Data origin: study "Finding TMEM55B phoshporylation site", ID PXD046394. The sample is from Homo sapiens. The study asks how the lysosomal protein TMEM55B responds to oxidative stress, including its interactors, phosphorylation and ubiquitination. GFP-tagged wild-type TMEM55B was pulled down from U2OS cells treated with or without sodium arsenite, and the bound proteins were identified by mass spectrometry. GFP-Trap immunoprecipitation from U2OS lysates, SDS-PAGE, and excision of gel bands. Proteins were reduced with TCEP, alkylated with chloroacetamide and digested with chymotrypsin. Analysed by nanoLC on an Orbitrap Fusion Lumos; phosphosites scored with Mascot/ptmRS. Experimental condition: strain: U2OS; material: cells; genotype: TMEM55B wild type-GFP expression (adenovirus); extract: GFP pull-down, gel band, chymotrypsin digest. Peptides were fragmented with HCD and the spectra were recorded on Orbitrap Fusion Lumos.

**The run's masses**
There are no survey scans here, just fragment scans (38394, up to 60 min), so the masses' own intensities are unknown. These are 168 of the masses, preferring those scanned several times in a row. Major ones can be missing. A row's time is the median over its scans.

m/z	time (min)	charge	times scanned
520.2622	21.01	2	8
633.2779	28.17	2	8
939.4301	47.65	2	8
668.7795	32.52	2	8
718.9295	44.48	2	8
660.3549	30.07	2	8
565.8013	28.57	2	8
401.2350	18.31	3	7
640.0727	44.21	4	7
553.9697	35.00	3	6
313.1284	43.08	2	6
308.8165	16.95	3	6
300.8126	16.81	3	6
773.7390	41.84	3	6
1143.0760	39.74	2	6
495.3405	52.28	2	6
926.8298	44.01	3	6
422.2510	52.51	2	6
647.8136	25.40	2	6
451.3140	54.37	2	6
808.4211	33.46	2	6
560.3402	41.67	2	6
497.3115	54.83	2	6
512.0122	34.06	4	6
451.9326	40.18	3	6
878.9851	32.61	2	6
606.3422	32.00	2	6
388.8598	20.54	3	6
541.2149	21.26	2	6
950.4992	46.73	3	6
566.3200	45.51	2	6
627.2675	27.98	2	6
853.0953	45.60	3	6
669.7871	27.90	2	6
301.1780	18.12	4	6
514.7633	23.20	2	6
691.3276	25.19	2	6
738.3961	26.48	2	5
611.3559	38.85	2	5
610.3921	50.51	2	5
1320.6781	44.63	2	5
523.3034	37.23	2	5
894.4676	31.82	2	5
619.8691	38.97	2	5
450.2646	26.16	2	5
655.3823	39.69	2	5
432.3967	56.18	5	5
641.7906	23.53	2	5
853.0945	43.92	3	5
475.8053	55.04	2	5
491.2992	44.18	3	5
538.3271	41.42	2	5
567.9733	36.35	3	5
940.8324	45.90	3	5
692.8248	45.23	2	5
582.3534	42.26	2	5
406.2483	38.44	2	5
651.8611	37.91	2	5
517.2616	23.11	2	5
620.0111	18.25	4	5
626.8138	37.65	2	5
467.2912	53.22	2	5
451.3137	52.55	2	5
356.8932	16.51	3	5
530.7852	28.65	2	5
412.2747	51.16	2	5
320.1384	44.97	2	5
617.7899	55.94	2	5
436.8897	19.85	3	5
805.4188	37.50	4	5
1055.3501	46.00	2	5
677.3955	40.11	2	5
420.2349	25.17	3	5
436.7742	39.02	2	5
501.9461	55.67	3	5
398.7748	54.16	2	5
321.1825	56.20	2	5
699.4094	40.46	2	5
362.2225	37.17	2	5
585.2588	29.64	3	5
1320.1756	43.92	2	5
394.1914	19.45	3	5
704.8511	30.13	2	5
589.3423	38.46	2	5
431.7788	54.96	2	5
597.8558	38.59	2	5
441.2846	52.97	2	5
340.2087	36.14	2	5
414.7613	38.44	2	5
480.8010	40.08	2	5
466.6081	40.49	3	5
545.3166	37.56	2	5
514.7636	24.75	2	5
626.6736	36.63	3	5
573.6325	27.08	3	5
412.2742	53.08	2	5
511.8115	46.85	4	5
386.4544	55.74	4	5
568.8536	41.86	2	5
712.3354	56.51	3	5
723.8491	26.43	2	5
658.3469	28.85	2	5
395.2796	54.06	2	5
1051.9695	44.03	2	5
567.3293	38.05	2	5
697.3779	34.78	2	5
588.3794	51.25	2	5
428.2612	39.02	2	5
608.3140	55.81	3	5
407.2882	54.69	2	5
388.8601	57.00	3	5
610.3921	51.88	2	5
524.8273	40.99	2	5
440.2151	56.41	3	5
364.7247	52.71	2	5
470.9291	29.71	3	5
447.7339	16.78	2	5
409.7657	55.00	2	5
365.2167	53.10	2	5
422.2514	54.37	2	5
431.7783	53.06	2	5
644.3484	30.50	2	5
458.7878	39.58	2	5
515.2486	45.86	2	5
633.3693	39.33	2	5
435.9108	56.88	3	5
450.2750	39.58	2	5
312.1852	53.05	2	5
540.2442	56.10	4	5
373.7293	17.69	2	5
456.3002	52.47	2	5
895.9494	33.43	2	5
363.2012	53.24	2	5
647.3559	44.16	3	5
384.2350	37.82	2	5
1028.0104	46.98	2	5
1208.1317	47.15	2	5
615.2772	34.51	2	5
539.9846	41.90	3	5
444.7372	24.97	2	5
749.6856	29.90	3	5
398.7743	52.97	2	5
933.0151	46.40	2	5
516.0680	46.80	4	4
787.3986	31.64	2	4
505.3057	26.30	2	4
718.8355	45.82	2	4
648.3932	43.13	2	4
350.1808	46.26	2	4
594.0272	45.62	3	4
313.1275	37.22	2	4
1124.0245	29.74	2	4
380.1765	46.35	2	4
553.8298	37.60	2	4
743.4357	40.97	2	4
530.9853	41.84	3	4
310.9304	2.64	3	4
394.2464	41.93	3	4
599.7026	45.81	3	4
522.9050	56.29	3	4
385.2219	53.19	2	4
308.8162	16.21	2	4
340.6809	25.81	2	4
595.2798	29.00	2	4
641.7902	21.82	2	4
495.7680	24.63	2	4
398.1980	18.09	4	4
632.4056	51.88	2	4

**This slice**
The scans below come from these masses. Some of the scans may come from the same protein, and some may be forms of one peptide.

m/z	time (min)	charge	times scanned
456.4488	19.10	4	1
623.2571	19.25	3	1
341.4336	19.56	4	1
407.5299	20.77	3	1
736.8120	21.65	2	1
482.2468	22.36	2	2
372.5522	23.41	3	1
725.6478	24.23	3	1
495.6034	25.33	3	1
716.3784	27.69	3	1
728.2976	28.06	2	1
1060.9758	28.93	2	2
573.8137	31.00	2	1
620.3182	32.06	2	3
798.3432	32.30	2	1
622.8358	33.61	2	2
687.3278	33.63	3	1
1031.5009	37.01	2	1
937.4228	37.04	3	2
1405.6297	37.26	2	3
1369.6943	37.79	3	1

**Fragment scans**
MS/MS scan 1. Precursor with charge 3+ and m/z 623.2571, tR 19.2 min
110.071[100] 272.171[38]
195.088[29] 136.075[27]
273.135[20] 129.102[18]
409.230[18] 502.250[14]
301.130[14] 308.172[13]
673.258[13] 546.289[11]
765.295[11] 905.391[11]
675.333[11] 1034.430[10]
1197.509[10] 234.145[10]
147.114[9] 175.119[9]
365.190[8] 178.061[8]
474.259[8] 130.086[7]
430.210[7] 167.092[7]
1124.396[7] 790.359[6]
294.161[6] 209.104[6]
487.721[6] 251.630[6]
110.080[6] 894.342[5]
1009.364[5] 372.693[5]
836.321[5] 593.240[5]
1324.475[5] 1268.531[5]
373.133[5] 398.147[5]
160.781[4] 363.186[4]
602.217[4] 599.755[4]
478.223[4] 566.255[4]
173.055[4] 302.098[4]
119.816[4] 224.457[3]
Ion assignments: imm H 110.071, y1-H2O 129.102, y1-NH3 130.086, y1 147.114, a2 167.092, int GD 173.055, b2 195.088, int AH 209.104, y2 234.145, b5²⁺ 251.630, b3 294.161, int DEG 302.098, b6²⁺ 308.172, y3 363.186, b4 365.190, b7²⁺ 372.693, b8²⁺ 430.210, a5 474.259, y4 478.223, b9²⁺ 487.721, b5 502.250, y5 593.240, y7 765.295, y8 894.342, y9 1009.364, y10 1124.396
Peptide call: GHVAHLEDDEGDDDESK (prob. 99%)

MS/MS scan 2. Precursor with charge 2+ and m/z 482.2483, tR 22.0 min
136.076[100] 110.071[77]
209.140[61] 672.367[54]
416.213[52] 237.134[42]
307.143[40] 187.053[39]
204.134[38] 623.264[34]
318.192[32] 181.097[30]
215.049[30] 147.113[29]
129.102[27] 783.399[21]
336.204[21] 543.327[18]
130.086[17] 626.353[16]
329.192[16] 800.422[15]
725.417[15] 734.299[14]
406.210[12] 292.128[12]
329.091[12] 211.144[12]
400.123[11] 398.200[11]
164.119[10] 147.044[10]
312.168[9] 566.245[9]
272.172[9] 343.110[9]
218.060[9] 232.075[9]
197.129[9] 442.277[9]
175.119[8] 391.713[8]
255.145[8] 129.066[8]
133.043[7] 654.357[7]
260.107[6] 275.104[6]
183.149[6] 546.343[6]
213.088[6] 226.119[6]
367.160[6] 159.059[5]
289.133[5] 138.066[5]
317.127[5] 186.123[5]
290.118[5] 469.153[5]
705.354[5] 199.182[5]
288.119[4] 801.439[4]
Ion assignments: imm Y 136.076, y1 175.119, y2-NH3 255.145, y2 272.172, b2-NH3 275.104, b2 292.128, y3-NH3 312.168, y3 329.192, y7-H2O²⁺ 391.713, y4 442.277, y5 543.327, y6-H2O 654.357, y6 672.367, y7-NH3 783.399, y7 800.422
Peptide call: YQETLGPR (prob. 99%)
Likely also present: HVVPLPDGK [z=2] - y1 147.113, y2 204.134, b2 237.134, b3 336.204, y4 416.213, b5 546.343, y6 626.353, y7 725.417

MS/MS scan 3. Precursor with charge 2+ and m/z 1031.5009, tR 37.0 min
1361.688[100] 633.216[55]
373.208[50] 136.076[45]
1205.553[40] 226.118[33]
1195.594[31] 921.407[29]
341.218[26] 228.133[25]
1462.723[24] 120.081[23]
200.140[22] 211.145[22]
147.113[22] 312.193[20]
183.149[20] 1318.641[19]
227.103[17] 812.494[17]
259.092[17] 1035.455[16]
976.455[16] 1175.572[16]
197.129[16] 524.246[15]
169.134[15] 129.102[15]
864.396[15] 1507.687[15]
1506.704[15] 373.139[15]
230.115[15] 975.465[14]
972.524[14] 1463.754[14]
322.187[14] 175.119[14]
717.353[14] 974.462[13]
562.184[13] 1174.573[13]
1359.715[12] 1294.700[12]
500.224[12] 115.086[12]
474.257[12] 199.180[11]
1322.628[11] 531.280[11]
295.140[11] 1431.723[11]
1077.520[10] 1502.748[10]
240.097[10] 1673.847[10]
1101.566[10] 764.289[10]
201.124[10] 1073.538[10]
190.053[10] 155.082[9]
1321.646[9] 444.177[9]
Ion assignments: imm Y 136.076, y1 175.119, b2 259.092, int LLN 341.218, y7 812.494, y8 972.524, y9 1101.566, y11 1361.688, y12 1462.723
Peptide call: EEMPITPYEC(cam)PLLNSLR (prob. 90%)

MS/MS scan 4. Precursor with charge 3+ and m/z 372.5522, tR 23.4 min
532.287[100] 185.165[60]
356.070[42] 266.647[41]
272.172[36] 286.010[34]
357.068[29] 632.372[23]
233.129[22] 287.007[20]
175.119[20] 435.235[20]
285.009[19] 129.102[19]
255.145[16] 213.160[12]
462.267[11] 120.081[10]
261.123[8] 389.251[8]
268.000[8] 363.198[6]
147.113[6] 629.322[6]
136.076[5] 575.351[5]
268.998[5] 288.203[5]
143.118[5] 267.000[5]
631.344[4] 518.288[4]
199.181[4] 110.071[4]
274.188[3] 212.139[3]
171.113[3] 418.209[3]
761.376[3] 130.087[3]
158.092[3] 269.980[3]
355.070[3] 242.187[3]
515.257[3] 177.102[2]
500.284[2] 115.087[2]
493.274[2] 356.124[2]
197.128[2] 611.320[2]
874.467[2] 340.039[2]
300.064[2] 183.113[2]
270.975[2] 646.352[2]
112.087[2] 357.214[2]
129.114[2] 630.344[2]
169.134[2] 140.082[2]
Ion assignments: imm R-NH3 112.087, imm R 129.114, y1-NH3 158.092, b3-H2O²⁺ 169.134, y1 175.119, b2 242.187, y2 288.203, y3 389.251, b8-H2O²⁺ 462.267, y8-NH3²⁺ 493.274, y4-H2O 500.284, y4 518.288, y5-NH3 629.322, y5 646.352, y6 761.376, y7 874.467
Peptide call: IKLDQETLR (prob. 90%)

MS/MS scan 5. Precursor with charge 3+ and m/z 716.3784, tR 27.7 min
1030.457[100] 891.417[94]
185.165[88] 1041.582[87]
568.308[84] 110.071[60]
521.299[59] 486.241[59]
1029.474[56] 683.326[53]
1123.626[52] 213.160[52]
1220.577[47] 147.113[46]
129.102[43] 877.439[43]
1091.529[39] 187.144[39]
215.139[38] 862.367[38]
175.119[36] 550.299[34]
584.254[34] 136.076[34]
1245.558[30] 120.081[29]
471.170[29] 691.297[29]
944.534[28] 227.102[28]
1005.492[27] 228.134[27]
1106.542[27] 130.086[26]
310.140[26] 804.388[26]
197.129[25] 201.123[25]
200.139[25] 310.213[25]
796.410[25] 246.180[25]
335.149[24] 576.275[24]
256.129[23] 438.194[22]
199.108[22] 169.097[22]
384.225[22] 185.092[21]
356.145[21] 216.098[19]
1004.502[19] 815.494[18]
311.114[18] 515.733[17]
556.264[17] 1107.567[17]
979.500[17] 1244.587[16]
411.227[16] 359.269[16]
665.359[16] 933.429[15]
Ion assignments: y1-H2O 129.102, y1-NH3 130.086, y1 147.113, y2 246.180, int PSA 256.129, int PPD 310.140, int PEE 356.145, y3 359.269, b4 384.225, int PEED 471.170, y9²⁺ 521.299, b6-H2O 550.299, b6 568.308, int PEEDL 584.254, b7 665.359, int PEEDLV 683.326, y7 815.494, b9 877.439, y8 944.534, b10 1005.492, y9 1041.582, b11 1106.542
Peptide call: KPSAPSPPDQTPEEDLVIVK (prob. 99%)

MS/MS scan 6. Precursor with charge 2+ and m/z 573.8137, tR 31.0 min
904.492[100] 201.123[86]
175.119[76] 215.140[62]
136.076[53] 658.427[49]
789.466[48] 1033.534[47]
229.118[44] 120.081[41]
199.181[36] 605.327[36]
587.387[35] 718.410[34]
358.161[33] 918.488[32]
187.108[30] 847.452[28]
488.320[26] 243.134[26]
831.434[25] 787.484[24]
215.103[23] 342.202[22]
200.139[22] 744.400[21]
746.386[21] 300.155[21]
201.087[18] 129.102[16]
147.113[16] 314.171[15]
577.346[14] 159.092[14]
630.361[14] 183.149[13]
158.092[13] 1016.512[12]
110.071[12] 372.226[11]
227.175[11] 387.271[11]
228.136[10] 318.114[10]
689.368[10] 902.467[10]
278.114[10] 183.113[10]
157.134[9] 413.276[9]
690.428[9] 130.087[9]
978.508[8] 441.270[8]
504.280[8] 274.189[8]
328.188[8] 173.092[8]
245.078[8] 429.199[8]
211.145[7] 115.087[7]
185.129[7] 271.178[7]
Ion assignments: y1-NH3 158.092, y1 175.119, a2 215.140, b2 243.134, y2-NH3 271.178, int DMA 318.114, b3 358.161, int VSLI 413.276, y4 488.320, y5 587.387, y6 658.427, y7 789.466, y8 904.492, y9-NH3 1016.512, y9 1033.534
Peptide call: IEDMAVSLIR (prob. 99%)

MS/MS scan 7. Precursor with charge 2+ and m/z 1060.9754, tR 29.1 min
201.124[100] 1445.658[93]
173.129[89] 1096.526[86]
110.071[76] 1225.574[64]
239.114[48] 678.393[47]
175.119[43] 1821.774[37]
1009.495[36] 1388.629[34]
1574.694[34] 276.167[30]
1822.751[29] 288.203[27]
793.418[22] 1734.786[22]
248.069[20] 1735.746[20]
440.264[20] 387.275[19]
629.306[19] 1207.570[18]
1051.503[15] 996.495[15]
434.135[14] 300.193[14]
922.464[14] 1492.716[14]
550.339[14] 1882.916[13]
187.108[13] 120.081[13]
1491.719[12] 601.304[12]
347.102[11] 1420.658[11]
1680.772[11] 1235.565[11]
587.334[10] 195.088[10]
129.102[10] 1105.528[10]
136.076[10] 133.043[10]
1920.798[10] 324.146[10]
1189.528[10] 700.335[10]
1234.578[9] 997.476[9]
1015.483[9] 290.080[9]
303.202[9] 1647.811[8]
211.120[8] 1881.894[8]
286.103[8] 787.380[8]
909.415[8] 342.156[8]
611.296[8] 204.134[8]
Ion assignments: imm C(cam) 133.043, imm Y 136.076, a2 173.129, y1 175.119, int VS 187.108, b2 201.124, int SC(cam) 248.069, y2 288.203, int C(cam)E 290.080, b3 300.193, int C(cam)EG 347.102, y3 387.275, int SC(cam)EG 434.135, y4 550.339, y5 678.393, y6 793.418, y7 922.464, y8 1009.495, y9 1096.526, y10-H2O 1207.570, y10 1225.574, y11 1388.629, y12 1445.658, y13 1574.694, y15 1821.774
Peptide call: TVVSC(cam)EGYESSEDQYVLR (prob. 99%)

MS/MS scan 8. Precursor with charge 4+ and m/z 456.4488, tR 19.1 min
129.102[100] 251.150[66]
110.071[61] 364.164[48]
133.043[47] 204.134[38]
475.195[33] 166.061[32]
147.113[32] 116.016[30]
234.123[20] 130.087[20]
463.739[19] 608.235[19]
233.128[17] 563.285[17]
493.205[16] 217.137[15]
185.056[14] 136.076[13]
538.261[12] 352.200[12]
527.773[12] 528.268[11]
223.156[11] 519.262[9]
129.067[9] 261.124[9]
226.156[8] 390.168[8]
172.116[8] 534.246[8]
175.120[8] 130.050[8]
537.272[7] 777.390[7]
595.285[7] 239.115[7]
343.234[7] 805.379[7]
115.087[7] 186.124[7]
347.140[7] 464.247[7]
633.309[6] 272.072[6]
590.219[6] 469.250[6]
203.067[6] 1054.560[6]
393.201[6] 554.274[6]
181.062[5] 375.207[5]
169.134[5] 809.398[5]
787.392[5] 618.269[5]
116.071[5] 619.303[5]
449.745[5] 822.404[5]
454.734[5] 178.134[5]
Ion assignments: imm H 110.071, y1-H2O 129.102, y1-NH3 130.087, imm C(cam) 133.043, imm Y 136.076, y1 147.113, y2-H2O 186.124, y2 204.134, a2 223.156, int KP 226.156, int PY-CO 233.128, int HT 239.115, b2 251.150, int PY 261.124, y3-NH3 347.140, b3 352.200, y3 364.164, int PYE 390.168, b8-H2O²⁺ 454.734, b8²⁺ 463.739, y4-H2O 475.195, y4 493.205, b9-H2O²⁺ 519.262, b9²⁺ 528.268, b5 538.261, y5-H2O 590.219, y5 608.235
Peptide call: IHTGEKPYEC(cam)DEC(cam)GK (prob. 75%); or IHTGEKPYEC(cam)EDC(cam)GK (prob. 25%)
The fragments do not clearly separate these candidates.

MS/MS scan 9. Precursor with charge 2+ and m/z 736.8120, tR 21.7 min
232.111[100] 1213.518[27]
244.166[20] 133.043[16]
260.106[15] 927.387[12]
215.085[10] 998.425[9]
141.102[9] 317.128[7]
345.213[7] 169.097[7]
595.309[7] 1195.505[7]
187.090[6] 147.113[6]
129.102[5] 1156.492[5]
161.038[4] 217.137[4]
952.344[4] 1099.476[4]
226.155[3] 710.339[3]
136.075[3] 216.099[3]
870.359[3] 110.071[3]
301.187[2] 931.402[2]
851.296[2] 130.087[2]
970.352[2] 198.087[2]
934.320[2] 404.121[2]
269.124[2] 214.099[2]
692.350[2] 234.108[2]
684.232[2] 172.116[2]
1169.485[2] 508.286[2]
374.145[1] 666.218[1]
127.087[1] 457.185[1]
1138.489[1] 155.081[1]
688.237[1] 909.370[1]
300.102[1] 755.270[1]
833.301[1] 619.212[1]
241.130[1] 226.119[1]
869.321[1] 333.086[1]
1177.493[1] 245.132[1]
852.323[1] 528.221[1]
Ion assignments: y1-H2O 129.102, y1-NH3 130.087, a1 133.043, imm Y 136.075, y1 147.113, int GGT-H2O 198.087, int GGT 216.099, y2-H2O 226.155, a2 232.111, y2 244.166, b2 260.106, b3 317.128, int GC(cam)D 333.086, y3 345.213, int AGC(cam)D 404.121, b5-H2O 457.185, b6-H2O 528.221, y5 595.309, y6 710.339, y7 870.359, y8-H2O 909.370, y8 927.387, y9 998.425, y10 1099.476, y11-H2O 1138.489, y11 1156.492, y12-H2O 1195.505, y12 1213.518
Peptide call: C(cam)VGGTAGC(cam)DSYTPK (prob. 99%)

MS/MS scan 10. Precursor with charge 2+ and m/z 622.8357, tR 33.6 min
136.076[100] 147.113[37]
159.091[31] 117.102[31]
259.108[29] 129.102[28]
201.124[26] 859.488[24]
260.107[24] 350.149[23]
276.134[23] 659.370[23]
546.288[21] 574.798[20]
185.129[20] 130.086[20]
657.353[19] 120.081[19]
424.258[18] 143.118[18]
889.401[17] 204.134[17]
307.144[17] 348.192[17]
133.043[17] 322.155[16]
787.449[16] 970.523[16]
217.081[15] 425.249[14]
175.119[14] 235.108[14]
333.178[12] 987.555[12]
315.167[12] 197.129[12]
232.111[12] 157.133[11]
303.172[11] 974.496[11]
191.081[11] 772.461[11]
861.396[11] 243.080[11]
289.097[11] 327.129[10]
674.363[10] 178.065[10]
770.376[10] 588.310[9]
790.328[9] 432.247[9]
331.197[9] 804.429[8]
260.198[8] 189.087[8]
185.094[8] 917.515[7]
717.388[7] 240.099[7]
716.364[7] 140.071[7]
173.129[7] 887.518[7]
Ion assignments: imm W 159.091, y1 175.119, y5 674.363, y6 787.449
Peptide call: ASEAVLWEALR (prob. 90%)
Likely also present: VC(cam)QSLINVEGK [z=2] - y1 147.113, y2 204.134, b2 260.107, y3 333.178, y4 432.247, y5 546.288, y6 659.370, y7 772.461, y8 859.488

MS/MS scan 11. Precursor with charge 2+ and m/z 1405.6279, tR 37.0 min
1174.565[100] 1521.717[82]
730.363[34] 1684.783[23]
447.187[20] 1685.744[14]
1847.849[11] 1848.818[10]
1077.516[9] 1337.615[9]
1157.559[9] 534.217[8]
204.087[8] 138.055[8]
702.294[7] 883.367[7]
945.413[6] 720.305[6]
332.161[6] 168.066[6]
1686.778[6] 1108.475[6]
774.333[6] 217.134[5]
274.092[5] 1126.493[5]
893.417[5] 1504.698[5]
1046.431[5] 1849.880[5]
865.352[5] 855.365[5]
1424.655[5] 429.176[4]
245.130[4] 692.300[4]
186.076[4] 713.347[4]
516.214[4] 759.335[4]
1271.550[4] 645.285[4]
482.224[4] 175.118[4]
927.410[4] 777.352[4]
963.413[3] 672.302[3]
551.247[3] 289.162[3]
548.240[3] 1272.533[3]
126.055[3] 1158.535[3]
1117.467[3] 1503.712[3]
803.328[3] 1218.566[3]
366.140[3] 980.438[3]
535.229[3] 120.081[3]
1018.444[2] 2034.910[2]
Ion assignments: imm F 120.081, y1 175.118, int PF-CO 217.134, int PF 245.130, y2 289.162, int PFS 332.161, int PFSD 447.187, int PFSDS 534.217, b7-H2O 672.302, y6-NH3 713.347, y6 730.363, b8-H2O 759.335, b8 777.352, y7 893.417, b9-H2O 945.413, b9 963.413, y9 1077.516, b10-H2O 1108.475, b10 1126.493, y10-NH3 1157.559, y10 1174.565, b11-H2O 1271.550, y11 1337.615, y12 1424.655, y13-H2O 1503.712, y13-NH3 1504.698, y13 1521.717, y14 1684.783, y15 1847.849
Peptide call: AATPFSDSWYYPSYPPSYPGTWNR (prob. 99%)

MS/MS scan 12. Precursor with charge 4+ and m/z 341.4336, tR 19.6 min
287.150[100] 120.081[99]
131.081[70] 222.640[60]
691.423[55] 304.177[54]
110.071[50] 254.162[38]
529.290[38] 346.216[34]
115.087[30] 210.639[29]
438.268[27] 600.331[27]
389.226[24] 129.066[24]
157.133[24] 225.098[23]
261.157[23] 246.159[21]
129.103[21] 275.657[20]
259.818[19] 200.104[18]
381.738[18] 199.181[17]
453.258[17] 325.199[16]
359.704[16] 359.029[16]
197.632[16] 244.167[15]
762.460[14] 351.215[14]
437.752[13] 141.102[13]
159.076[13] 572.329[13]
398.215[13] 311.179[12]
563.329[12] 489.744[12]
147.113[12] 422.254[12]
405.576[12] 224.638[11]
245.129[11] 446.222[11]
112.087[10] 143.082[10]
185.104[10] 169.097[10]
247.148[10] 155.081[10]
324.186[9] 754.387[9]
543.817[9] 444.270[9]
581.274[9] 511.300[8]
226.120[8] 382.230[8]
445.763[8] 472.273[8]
Ion assignments: imm H 110.071, y1-H2O 129.103, y2²⁺ 131.081, y1 147.113, b2 159.076, a3 244.167, y2 261.157, y3 398.215, y7²⁺ 446.222, b5 472.273, y8²⁺ 489.744, y4 511.300, y6 754.387
Peptide call: SALLSHQDIHNK (prob. 99%)

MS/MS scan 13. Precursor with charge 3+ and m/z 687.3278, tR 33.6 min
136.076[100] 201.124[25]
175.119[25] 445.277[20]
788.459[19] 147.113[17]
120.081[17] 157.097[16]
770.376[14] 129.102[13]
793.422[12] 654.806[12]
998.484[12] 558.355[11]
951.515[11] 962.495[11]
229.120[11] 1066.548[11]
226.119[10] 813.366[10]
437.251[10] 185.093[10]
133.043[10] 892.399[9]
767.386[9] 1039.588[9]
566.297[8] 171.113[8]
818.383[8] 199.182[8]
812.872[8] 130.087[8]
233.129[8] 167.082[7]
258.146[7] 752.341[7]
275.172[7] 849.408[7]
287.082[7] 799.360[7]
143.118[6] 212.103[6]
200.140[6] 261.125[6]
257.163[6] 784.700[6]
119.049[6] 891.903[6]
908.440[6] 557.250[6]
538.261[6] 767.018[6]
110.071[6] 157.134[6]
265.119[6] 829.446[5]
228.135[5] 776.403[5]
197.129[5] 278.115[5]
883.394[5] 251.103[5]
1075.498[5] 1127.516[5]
Ion assignments: y1-H2O 129.102, y1-NH3 130.087, imm C(cam) 133.043, imm Y 136.076, y1 147.113, y2-H2O 257.163, y2-NH3 258.146, y2 275.172, b3-H2O 287.082, y4 445.277, y5 558.355, y8 951.515, y9 1066.548
Peptide call: GSC(cam)GLEYNLDYTELGLQK (prob. 90%)

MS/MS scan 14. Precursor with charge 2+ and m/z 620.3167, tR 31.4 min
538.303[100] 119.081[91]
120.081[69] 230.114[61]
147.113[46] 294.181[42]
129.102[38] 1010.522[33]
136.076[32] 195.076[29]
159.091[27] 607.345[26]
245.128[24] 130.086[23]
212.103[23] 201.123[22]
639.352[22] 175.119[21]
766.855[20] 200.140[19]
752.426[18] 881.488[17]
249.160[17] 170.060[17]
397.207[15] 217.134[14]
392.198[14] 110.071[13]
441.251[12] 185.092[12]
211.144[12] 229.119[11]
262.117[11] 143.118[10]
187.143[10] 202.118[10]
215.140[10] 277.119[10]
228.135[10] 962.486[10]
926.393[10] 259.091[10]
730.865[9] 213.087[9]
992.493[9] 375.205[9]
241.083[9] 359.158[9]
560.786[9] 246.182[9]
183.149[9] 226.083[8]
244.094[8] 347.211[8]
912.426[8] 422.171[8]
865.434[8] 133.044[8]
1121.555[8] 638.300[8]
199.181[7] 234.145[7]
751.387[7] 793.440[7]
Ion assignments: imm F 120.081, y1-H2O 129.102, y1-NH3 130.086, imm Y 136.076, y1 147.113, b2-H2O 226.083, y2 234.145, b2 244.094, y3 397.207, y5 607.345
Peptide call: ENFEIPIYSK (prob. 99%)

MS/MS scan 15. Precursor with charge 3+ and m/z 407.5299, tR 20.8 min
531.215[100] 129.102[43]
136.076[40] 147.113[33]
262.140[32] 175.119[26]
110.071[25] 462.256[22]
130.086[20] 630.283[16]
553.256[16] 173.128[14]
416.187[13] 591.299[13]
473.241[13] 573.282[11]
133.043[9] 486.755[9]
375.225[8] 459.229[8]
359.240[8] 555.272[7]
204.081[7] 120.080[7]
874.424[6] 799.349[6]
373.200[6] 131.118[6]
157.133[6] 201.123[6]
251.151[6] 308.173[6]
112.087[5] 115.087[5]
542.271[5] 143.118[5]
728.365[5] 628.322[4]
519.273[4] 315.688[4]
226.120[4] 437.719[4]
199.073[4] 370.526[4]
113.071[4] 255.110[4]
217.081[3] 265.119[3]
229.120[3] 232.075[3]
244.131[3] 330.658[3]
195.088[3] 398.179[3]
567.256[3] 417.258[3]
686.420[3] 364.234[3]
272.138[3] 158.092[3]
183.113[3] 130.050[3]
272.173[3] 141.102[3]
Ion assignments: imm R-NH3 112.087, y1-H2O 129.102, y1-NH3 130.086, y1 147.113, int SL-CO 173.128, int SL-H2O 183.113, int ES-H2O 199.073, int SL 201.123, int ES 217.081, int VE 229.120, y2-H2O 244.131, b2-NH3 255.110, y2 262.140, b2 272.138, y3 375.225, b4-H2O 398.179, b4 416.187, y4 462.256, b5 531.215, y5-H2O 573.282, y5 591.299, b6 630.283, y8-H2O 874.424
Peptide call: DRGSDVESLDK (prob. 99%)

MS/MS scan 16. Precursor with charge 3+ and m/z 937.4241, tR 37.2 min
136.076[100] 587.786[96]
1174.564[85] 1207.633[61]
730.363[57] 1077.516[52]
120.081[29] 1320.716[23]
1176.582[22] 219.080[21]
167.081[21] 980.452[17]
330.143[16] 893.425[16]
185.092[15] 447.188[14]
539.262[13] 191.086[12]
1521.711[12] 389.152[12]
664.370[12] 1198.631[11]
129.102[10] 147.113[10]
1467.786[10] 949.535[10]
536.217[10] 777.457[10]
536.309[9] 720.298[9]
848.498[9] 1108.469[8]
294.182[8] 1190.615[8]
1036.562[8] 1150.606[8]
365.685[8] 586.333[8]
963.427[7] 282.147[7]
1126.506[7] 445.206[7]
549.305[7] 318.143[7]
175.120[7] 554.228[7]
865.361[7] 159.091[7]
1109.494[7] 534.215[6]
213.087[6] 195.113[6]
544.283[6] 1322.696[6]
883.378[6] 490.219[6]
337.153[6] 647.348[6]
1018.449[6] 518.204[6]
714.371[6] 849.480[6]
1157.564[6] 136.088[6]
Same neutral mass as scan 11, at another charge and at about the same time. Shared peaks include that scan's b9, y1, y6, y7, y9, y10 and y13.
Ion assignments: imm F 120.081, imm Y 136.076, imm W 159.091, int PS-H2O 167.081, y1 175.120, int PS 185.092, int PP 195.113, int PPS 282.147, int YPG 318.143, y6²⁺ 365.685, int PSYP 445.206, int PFSD 447.188, int PFSDS 534.215, y9²⁺ 539.262, y10²⁺ 587.786, int PFSDSW 720.298, y6 730.363, y7 893.425, b9 963.427, y8 980.452, y9 1077.516, b10-H2O 1108.469, y18-H2O²⁺ 1109.494, y10 1174.564, y13 1521.711
Peptide call: AATPFSDSWYYPSYPPSYPGTWNR (prob. 90%)

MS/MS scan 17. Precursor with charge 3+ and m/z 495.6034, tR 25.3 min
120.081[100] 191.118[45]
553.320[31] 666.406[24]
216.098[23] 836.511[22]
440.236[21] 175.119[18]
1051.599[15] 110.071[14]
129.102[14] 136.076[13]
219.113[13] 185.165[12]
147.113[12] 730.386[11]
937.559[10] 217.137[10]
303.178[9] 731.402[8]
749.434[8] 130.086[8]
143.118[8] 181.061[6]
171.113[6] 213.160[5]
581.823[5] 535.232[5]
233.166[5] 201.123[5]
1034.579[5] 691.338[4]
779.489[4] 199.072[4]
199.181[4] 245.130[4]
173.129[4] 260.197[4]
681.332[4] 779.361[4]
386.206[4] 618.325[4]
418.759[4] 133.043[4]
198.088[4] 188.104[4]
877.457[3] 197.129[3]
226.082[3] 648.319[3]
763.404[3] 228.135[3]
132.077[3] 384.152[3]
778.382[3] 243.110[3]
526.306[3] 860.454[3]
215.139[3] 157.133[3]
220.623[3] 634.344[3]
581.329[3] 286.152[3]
Ion assignments: imm H 110.071, imm F 120.081, int GL-CO 143.118, int GL 171.113, y1 175.119, int SQ-CO 188.104, a2 191.118, int SQ-H2O 198.088, int SQ 216.098, b2 219.113, y3²⁺ 220.623, int QN 243.110, y2-NH3 286.152, y2 303.178, int NTGL 386.206, y7²⁺ 418.759, y3 440.236, y9²⁺ 526.306, y4 553.320, y10-H2O²⁺ 581.329, y10-NH3²⁺ 581.823, y5 666.406, y6 779.489, y7 836.511, y8 937.559, y9-NH3 1034.579, y9 1051.599
Peptide call: AFSQNTGLILHQR (prob. 99%)

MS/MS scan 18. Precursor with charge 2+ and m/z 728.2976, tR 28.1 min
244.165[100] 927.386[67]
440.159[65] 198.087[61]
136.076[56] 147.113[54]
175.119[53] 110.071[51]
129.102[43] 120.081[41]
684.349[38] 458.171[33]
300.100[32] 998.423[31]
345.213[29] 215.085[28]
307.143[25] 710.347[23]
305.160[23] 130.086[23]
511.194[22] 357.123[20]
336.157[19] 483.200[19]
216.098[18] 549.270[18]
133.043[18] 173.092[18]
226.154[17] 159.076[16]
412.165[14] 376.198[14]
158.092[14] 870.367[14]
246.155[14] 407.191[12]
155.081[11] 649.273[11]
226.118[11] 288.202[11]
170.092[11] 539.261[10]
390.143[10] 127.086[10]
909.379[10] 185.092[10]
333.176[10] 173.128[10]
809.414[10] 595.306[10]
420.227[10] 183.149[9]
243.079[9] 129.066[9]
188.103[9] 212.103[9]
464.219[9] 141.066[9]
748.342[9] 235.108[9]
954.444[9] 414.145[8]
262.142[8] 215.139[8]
Compared with scan 9, the neutral mass is about 17.03 Da lighter. Recurring here: scan 9's y1, y2, y3, y5, y7, y8 and y9. Shifted by that mass: that scan's b2 to 243.079, b3 to 300.100.
Ion assignments: int AG 129.066, y1-H2O 129.102, y1-NH3 130.086, imm C(cam) 133.043, imm Y 136.076, int GT-H2O 141.066, y1 147.113, int TA-H2O 155.081, int GT 159.076, int TA 173.092, int GGT-H2O 198.087, a2 215.085, int GGT 216.098, y2-H2O 226.154, b2 243.079, y2 244.165, b3 300.100, y3 345.213, b4 357.123, int TAGC(cam) 390.143, b5-H2O 440.159, b5 458.171, b6-H2O 511.194, y5 595.306, y7 870.367, y8-H2O 909.379, y8 927.386, y9 998.423
Peptide call: C(pyrocam)VGGTAGC(cam)DSYTPK (prob. 75%); or something unlisted (prob. 25%)

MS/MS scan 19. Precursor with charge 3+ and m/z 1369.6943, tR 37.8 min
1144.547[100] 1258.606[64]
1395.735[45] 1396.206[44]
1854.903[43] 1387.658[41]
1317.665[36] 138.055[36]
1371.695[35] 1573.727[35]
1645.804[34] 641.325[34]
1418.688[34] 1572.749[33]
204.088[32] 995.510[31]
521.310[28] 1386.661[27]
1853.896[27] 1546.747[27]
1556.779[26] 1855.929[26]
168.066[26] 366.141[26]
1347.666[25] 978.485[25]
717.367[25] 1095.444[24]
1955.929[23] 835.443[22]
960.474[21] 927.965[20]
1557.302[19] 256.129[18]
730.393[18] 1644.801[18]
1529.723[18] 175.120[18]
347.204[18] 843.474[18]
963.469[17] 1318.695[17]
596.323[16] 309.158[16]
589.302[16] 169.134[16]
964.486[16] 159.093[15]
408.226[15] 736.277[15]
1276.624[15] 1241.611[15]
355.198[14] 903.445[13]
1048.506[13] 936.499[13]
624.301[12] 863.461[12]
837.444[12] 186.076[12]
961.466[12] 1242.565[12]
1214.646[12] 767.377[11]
Ion assignments: imm W 159.093, y1 175.120, b3 256.129, int NPP 309.158, y3 347.204, b4 355.198, int PPNV 408.226, int PPNVL 521.310, y5 589.302, int PVTTQN 641.325, y6 717.367, b9-H2O 863.461, y7 903.445, y16²⁺ 927.965, y8 960.474, y17²⁺ 978.485, b10 995.510, y10 1144.547, y21²⁺ 1241.611, y11 1258.606, b14 1317.665, y24-H2O²⁺ 1386.661, y12 1387.658, y28²⁺ 1556.779, y13 1573.727, y16 1854.903, y17 1955.929
Peptide call: SAPVPVTTQNPPGAPPNVLWQTPLAWQ(deam)NPSGWQNQTAR (prob. 50%); or SAPVPVTTQNPPGAPPNVLWQTPLAWQN(deam)PSGWQNQTAR (prob. 30%); or SAPVPVTTQNPPGAPPNVLWQTPLAWQNPSGWQNQTAR with an M+1 precursor (prob. 10%)

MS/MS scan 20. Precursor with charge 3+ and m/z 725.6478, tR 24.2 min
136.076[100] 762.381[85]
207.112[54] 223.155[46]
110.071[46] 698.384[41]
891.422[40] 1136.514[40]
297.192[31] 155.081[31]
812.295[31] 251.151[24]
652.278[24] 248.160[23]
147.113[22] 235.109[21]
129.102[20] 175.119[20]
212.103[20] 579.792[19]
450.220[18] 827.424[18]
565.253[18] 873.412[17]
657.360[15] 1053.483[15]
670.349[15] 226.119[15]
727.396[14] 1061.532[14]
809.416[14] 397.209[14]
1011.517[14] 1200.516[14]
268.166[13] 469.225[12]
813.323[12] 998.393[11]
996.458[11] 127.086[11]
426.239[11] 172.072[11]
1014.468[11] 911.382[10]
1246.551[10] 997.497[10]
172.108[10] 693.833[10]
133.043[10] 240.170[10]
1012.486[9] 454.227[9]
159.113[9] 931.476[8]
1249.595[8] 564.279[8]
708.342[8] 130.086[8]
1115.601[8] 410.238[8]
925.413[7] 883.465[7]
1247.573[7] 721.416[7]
Ion assignments: imm H 110.071, y1-H2O 129.102, y1-NH3 130.086, imm C(cam) 133.043, imm Y 136.076, y1 147.113, a2 207.112, b2 235.109, y2 248.160, y4 450.220, y5 565.253, y6 652.278, b7-H2O 708.342, y7 812.295, y16-H2O²⁺ 813.323, y8 911.382, b11-H2O 996.458, y9 998.393, b11 1014.468, b13-H2O 1246.551
Peptide call: AYSPLHGGSGSYSVC(cam)SN(deam)SDTK (prob. 98%)

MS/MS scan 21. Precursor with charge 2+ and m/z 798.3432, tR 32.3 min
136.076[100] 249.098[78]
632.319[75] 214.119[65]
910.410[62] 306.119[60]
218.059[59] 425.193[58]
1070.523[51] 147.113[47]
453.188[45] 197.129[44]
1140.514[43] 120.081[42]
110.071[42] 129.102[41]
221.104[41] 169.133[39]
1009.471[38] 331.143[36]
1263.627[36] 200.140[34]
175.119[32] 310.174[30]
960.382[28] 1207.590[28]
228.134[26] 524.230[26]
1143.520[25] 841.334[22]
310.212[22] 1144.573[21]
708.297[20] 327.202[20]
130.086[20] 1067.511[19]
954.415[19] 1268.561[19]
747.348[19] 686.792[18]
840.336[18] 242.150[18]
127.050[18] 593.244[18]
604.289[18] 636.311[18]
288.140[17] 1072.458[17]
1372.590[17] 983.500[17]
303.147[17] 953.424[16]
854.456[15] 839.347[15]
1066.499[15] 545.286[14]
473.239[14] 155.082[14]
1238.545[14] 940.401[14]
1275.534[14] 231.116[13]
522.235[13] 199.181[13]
Ion assignments: imm H 110.071, imm F 120.081, y1-H2O 129.102, y1-NH3 130.086, imm Y 136.076, y1 147.113, a2 221.104, b2 249.098, b3 306.119, y2 310.174, a4 425.193, b4 453.188, y3 473.239, b5 524.230, b6-H2O 593.244, y4 636.311, b9 960.382, y8 1072.458
Peptide call: (pyro)-QHGFASFSDYYYK (prob. 99%)

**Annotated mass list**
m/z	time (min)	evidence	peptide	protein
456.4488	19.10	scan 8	IHTGEKPYEC(cam)DEC(cam)GK (uncertain)	ZKSCAN8 (or a close relative), if the peptide is right
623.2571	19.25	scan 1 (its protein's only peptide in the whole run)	GHVAHLEDDEGDDDESK	MAP4K3 (rests on one peptide)
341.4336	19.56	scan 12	SALLSHQDIHNK	ZKSCAN8
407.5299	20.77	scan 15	DRGSDVESLDK	YME1L1
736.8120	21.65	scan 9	C(cam)VGGTAGC(cam)DSYTPK	SARAF
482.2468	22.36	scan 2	YQETLGPR	ZKSCAN8
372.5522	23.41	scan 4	IKLDQETLR	RAB32
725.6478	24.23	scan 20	AYSPLHGGSGSYSVC(cam)SN(deam)SDTK	SARAF
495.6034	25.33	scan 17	AFSQNTGLILHQR	ZKSCAN8
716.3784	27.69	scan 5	KPSAPSPPDQTPEEDLVIVK	ZKSCAN8
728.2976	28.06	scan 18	C(pyrocam)VGGTAGC(cam)DSYTPK (uncertain)	SARAF, if the peptide is right
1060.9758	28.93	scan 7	TVVSC(cam)EGYESSEDQYVLR	SARAF
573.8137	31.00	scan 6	IEDMAVSLIR	ZKSCAN8
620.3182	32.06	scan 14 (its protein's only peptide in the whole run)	ENFEIPIYSK	KNL1 (rests on one peptide)
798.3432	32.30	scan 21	(pyro)-QHGFASFSDYYYK	SARAF
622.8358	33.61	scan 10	ASEAVLWEALR	MAGED1 (or a close relative)
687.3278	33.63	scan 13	GSC(cam)GLEYNLDYTELGLQK	SARAF
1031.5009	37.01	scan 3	EEMPITPYEC(cam)PLLNSLR	KCTD7
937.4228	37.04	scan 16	AATPFSDSWYYPSYPPSYPGTWNR	SARAF
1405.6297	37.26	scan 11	AATPFSDSWYYPSYPPSYPGTWNR	SARAF
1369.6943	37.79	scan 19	SAPVPVTTQNPPGAPPNVLWQTPLAWQ(deam)NPSGWQNQTAR (modification uncertain)	MAGED1

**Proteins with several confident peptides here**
- Scans 2, 5, 6, 12 and 17: 5 peptides of Zinc finger protein with KRAB and SCAN domains 8 (ZKSCAN8, Q15776). These scans cover residues 7-26, 59-66, 222-231, 363-374 and 386-398 of its 578 residues. Scan 8 may belong here too.
- Scans 7, 9, 11, 13, 16, 20 and 21: 6 peptides of Store-operated calcium entry-associated regulatory factor (SARAF, Q96BY9). These scans cover residues 66-79, 110-145, 152-164 and 282-326 of its 339 residues. Scan 18 may belong here too.
- Scans 10 and 19: 2 peptides of Melanoma-associated antigen D1 (MAGED1, Q9Y5V3). These scans cover residues 277-314 and 577-587 of its 778 residues. 1 of the peptides could also come from a close relative.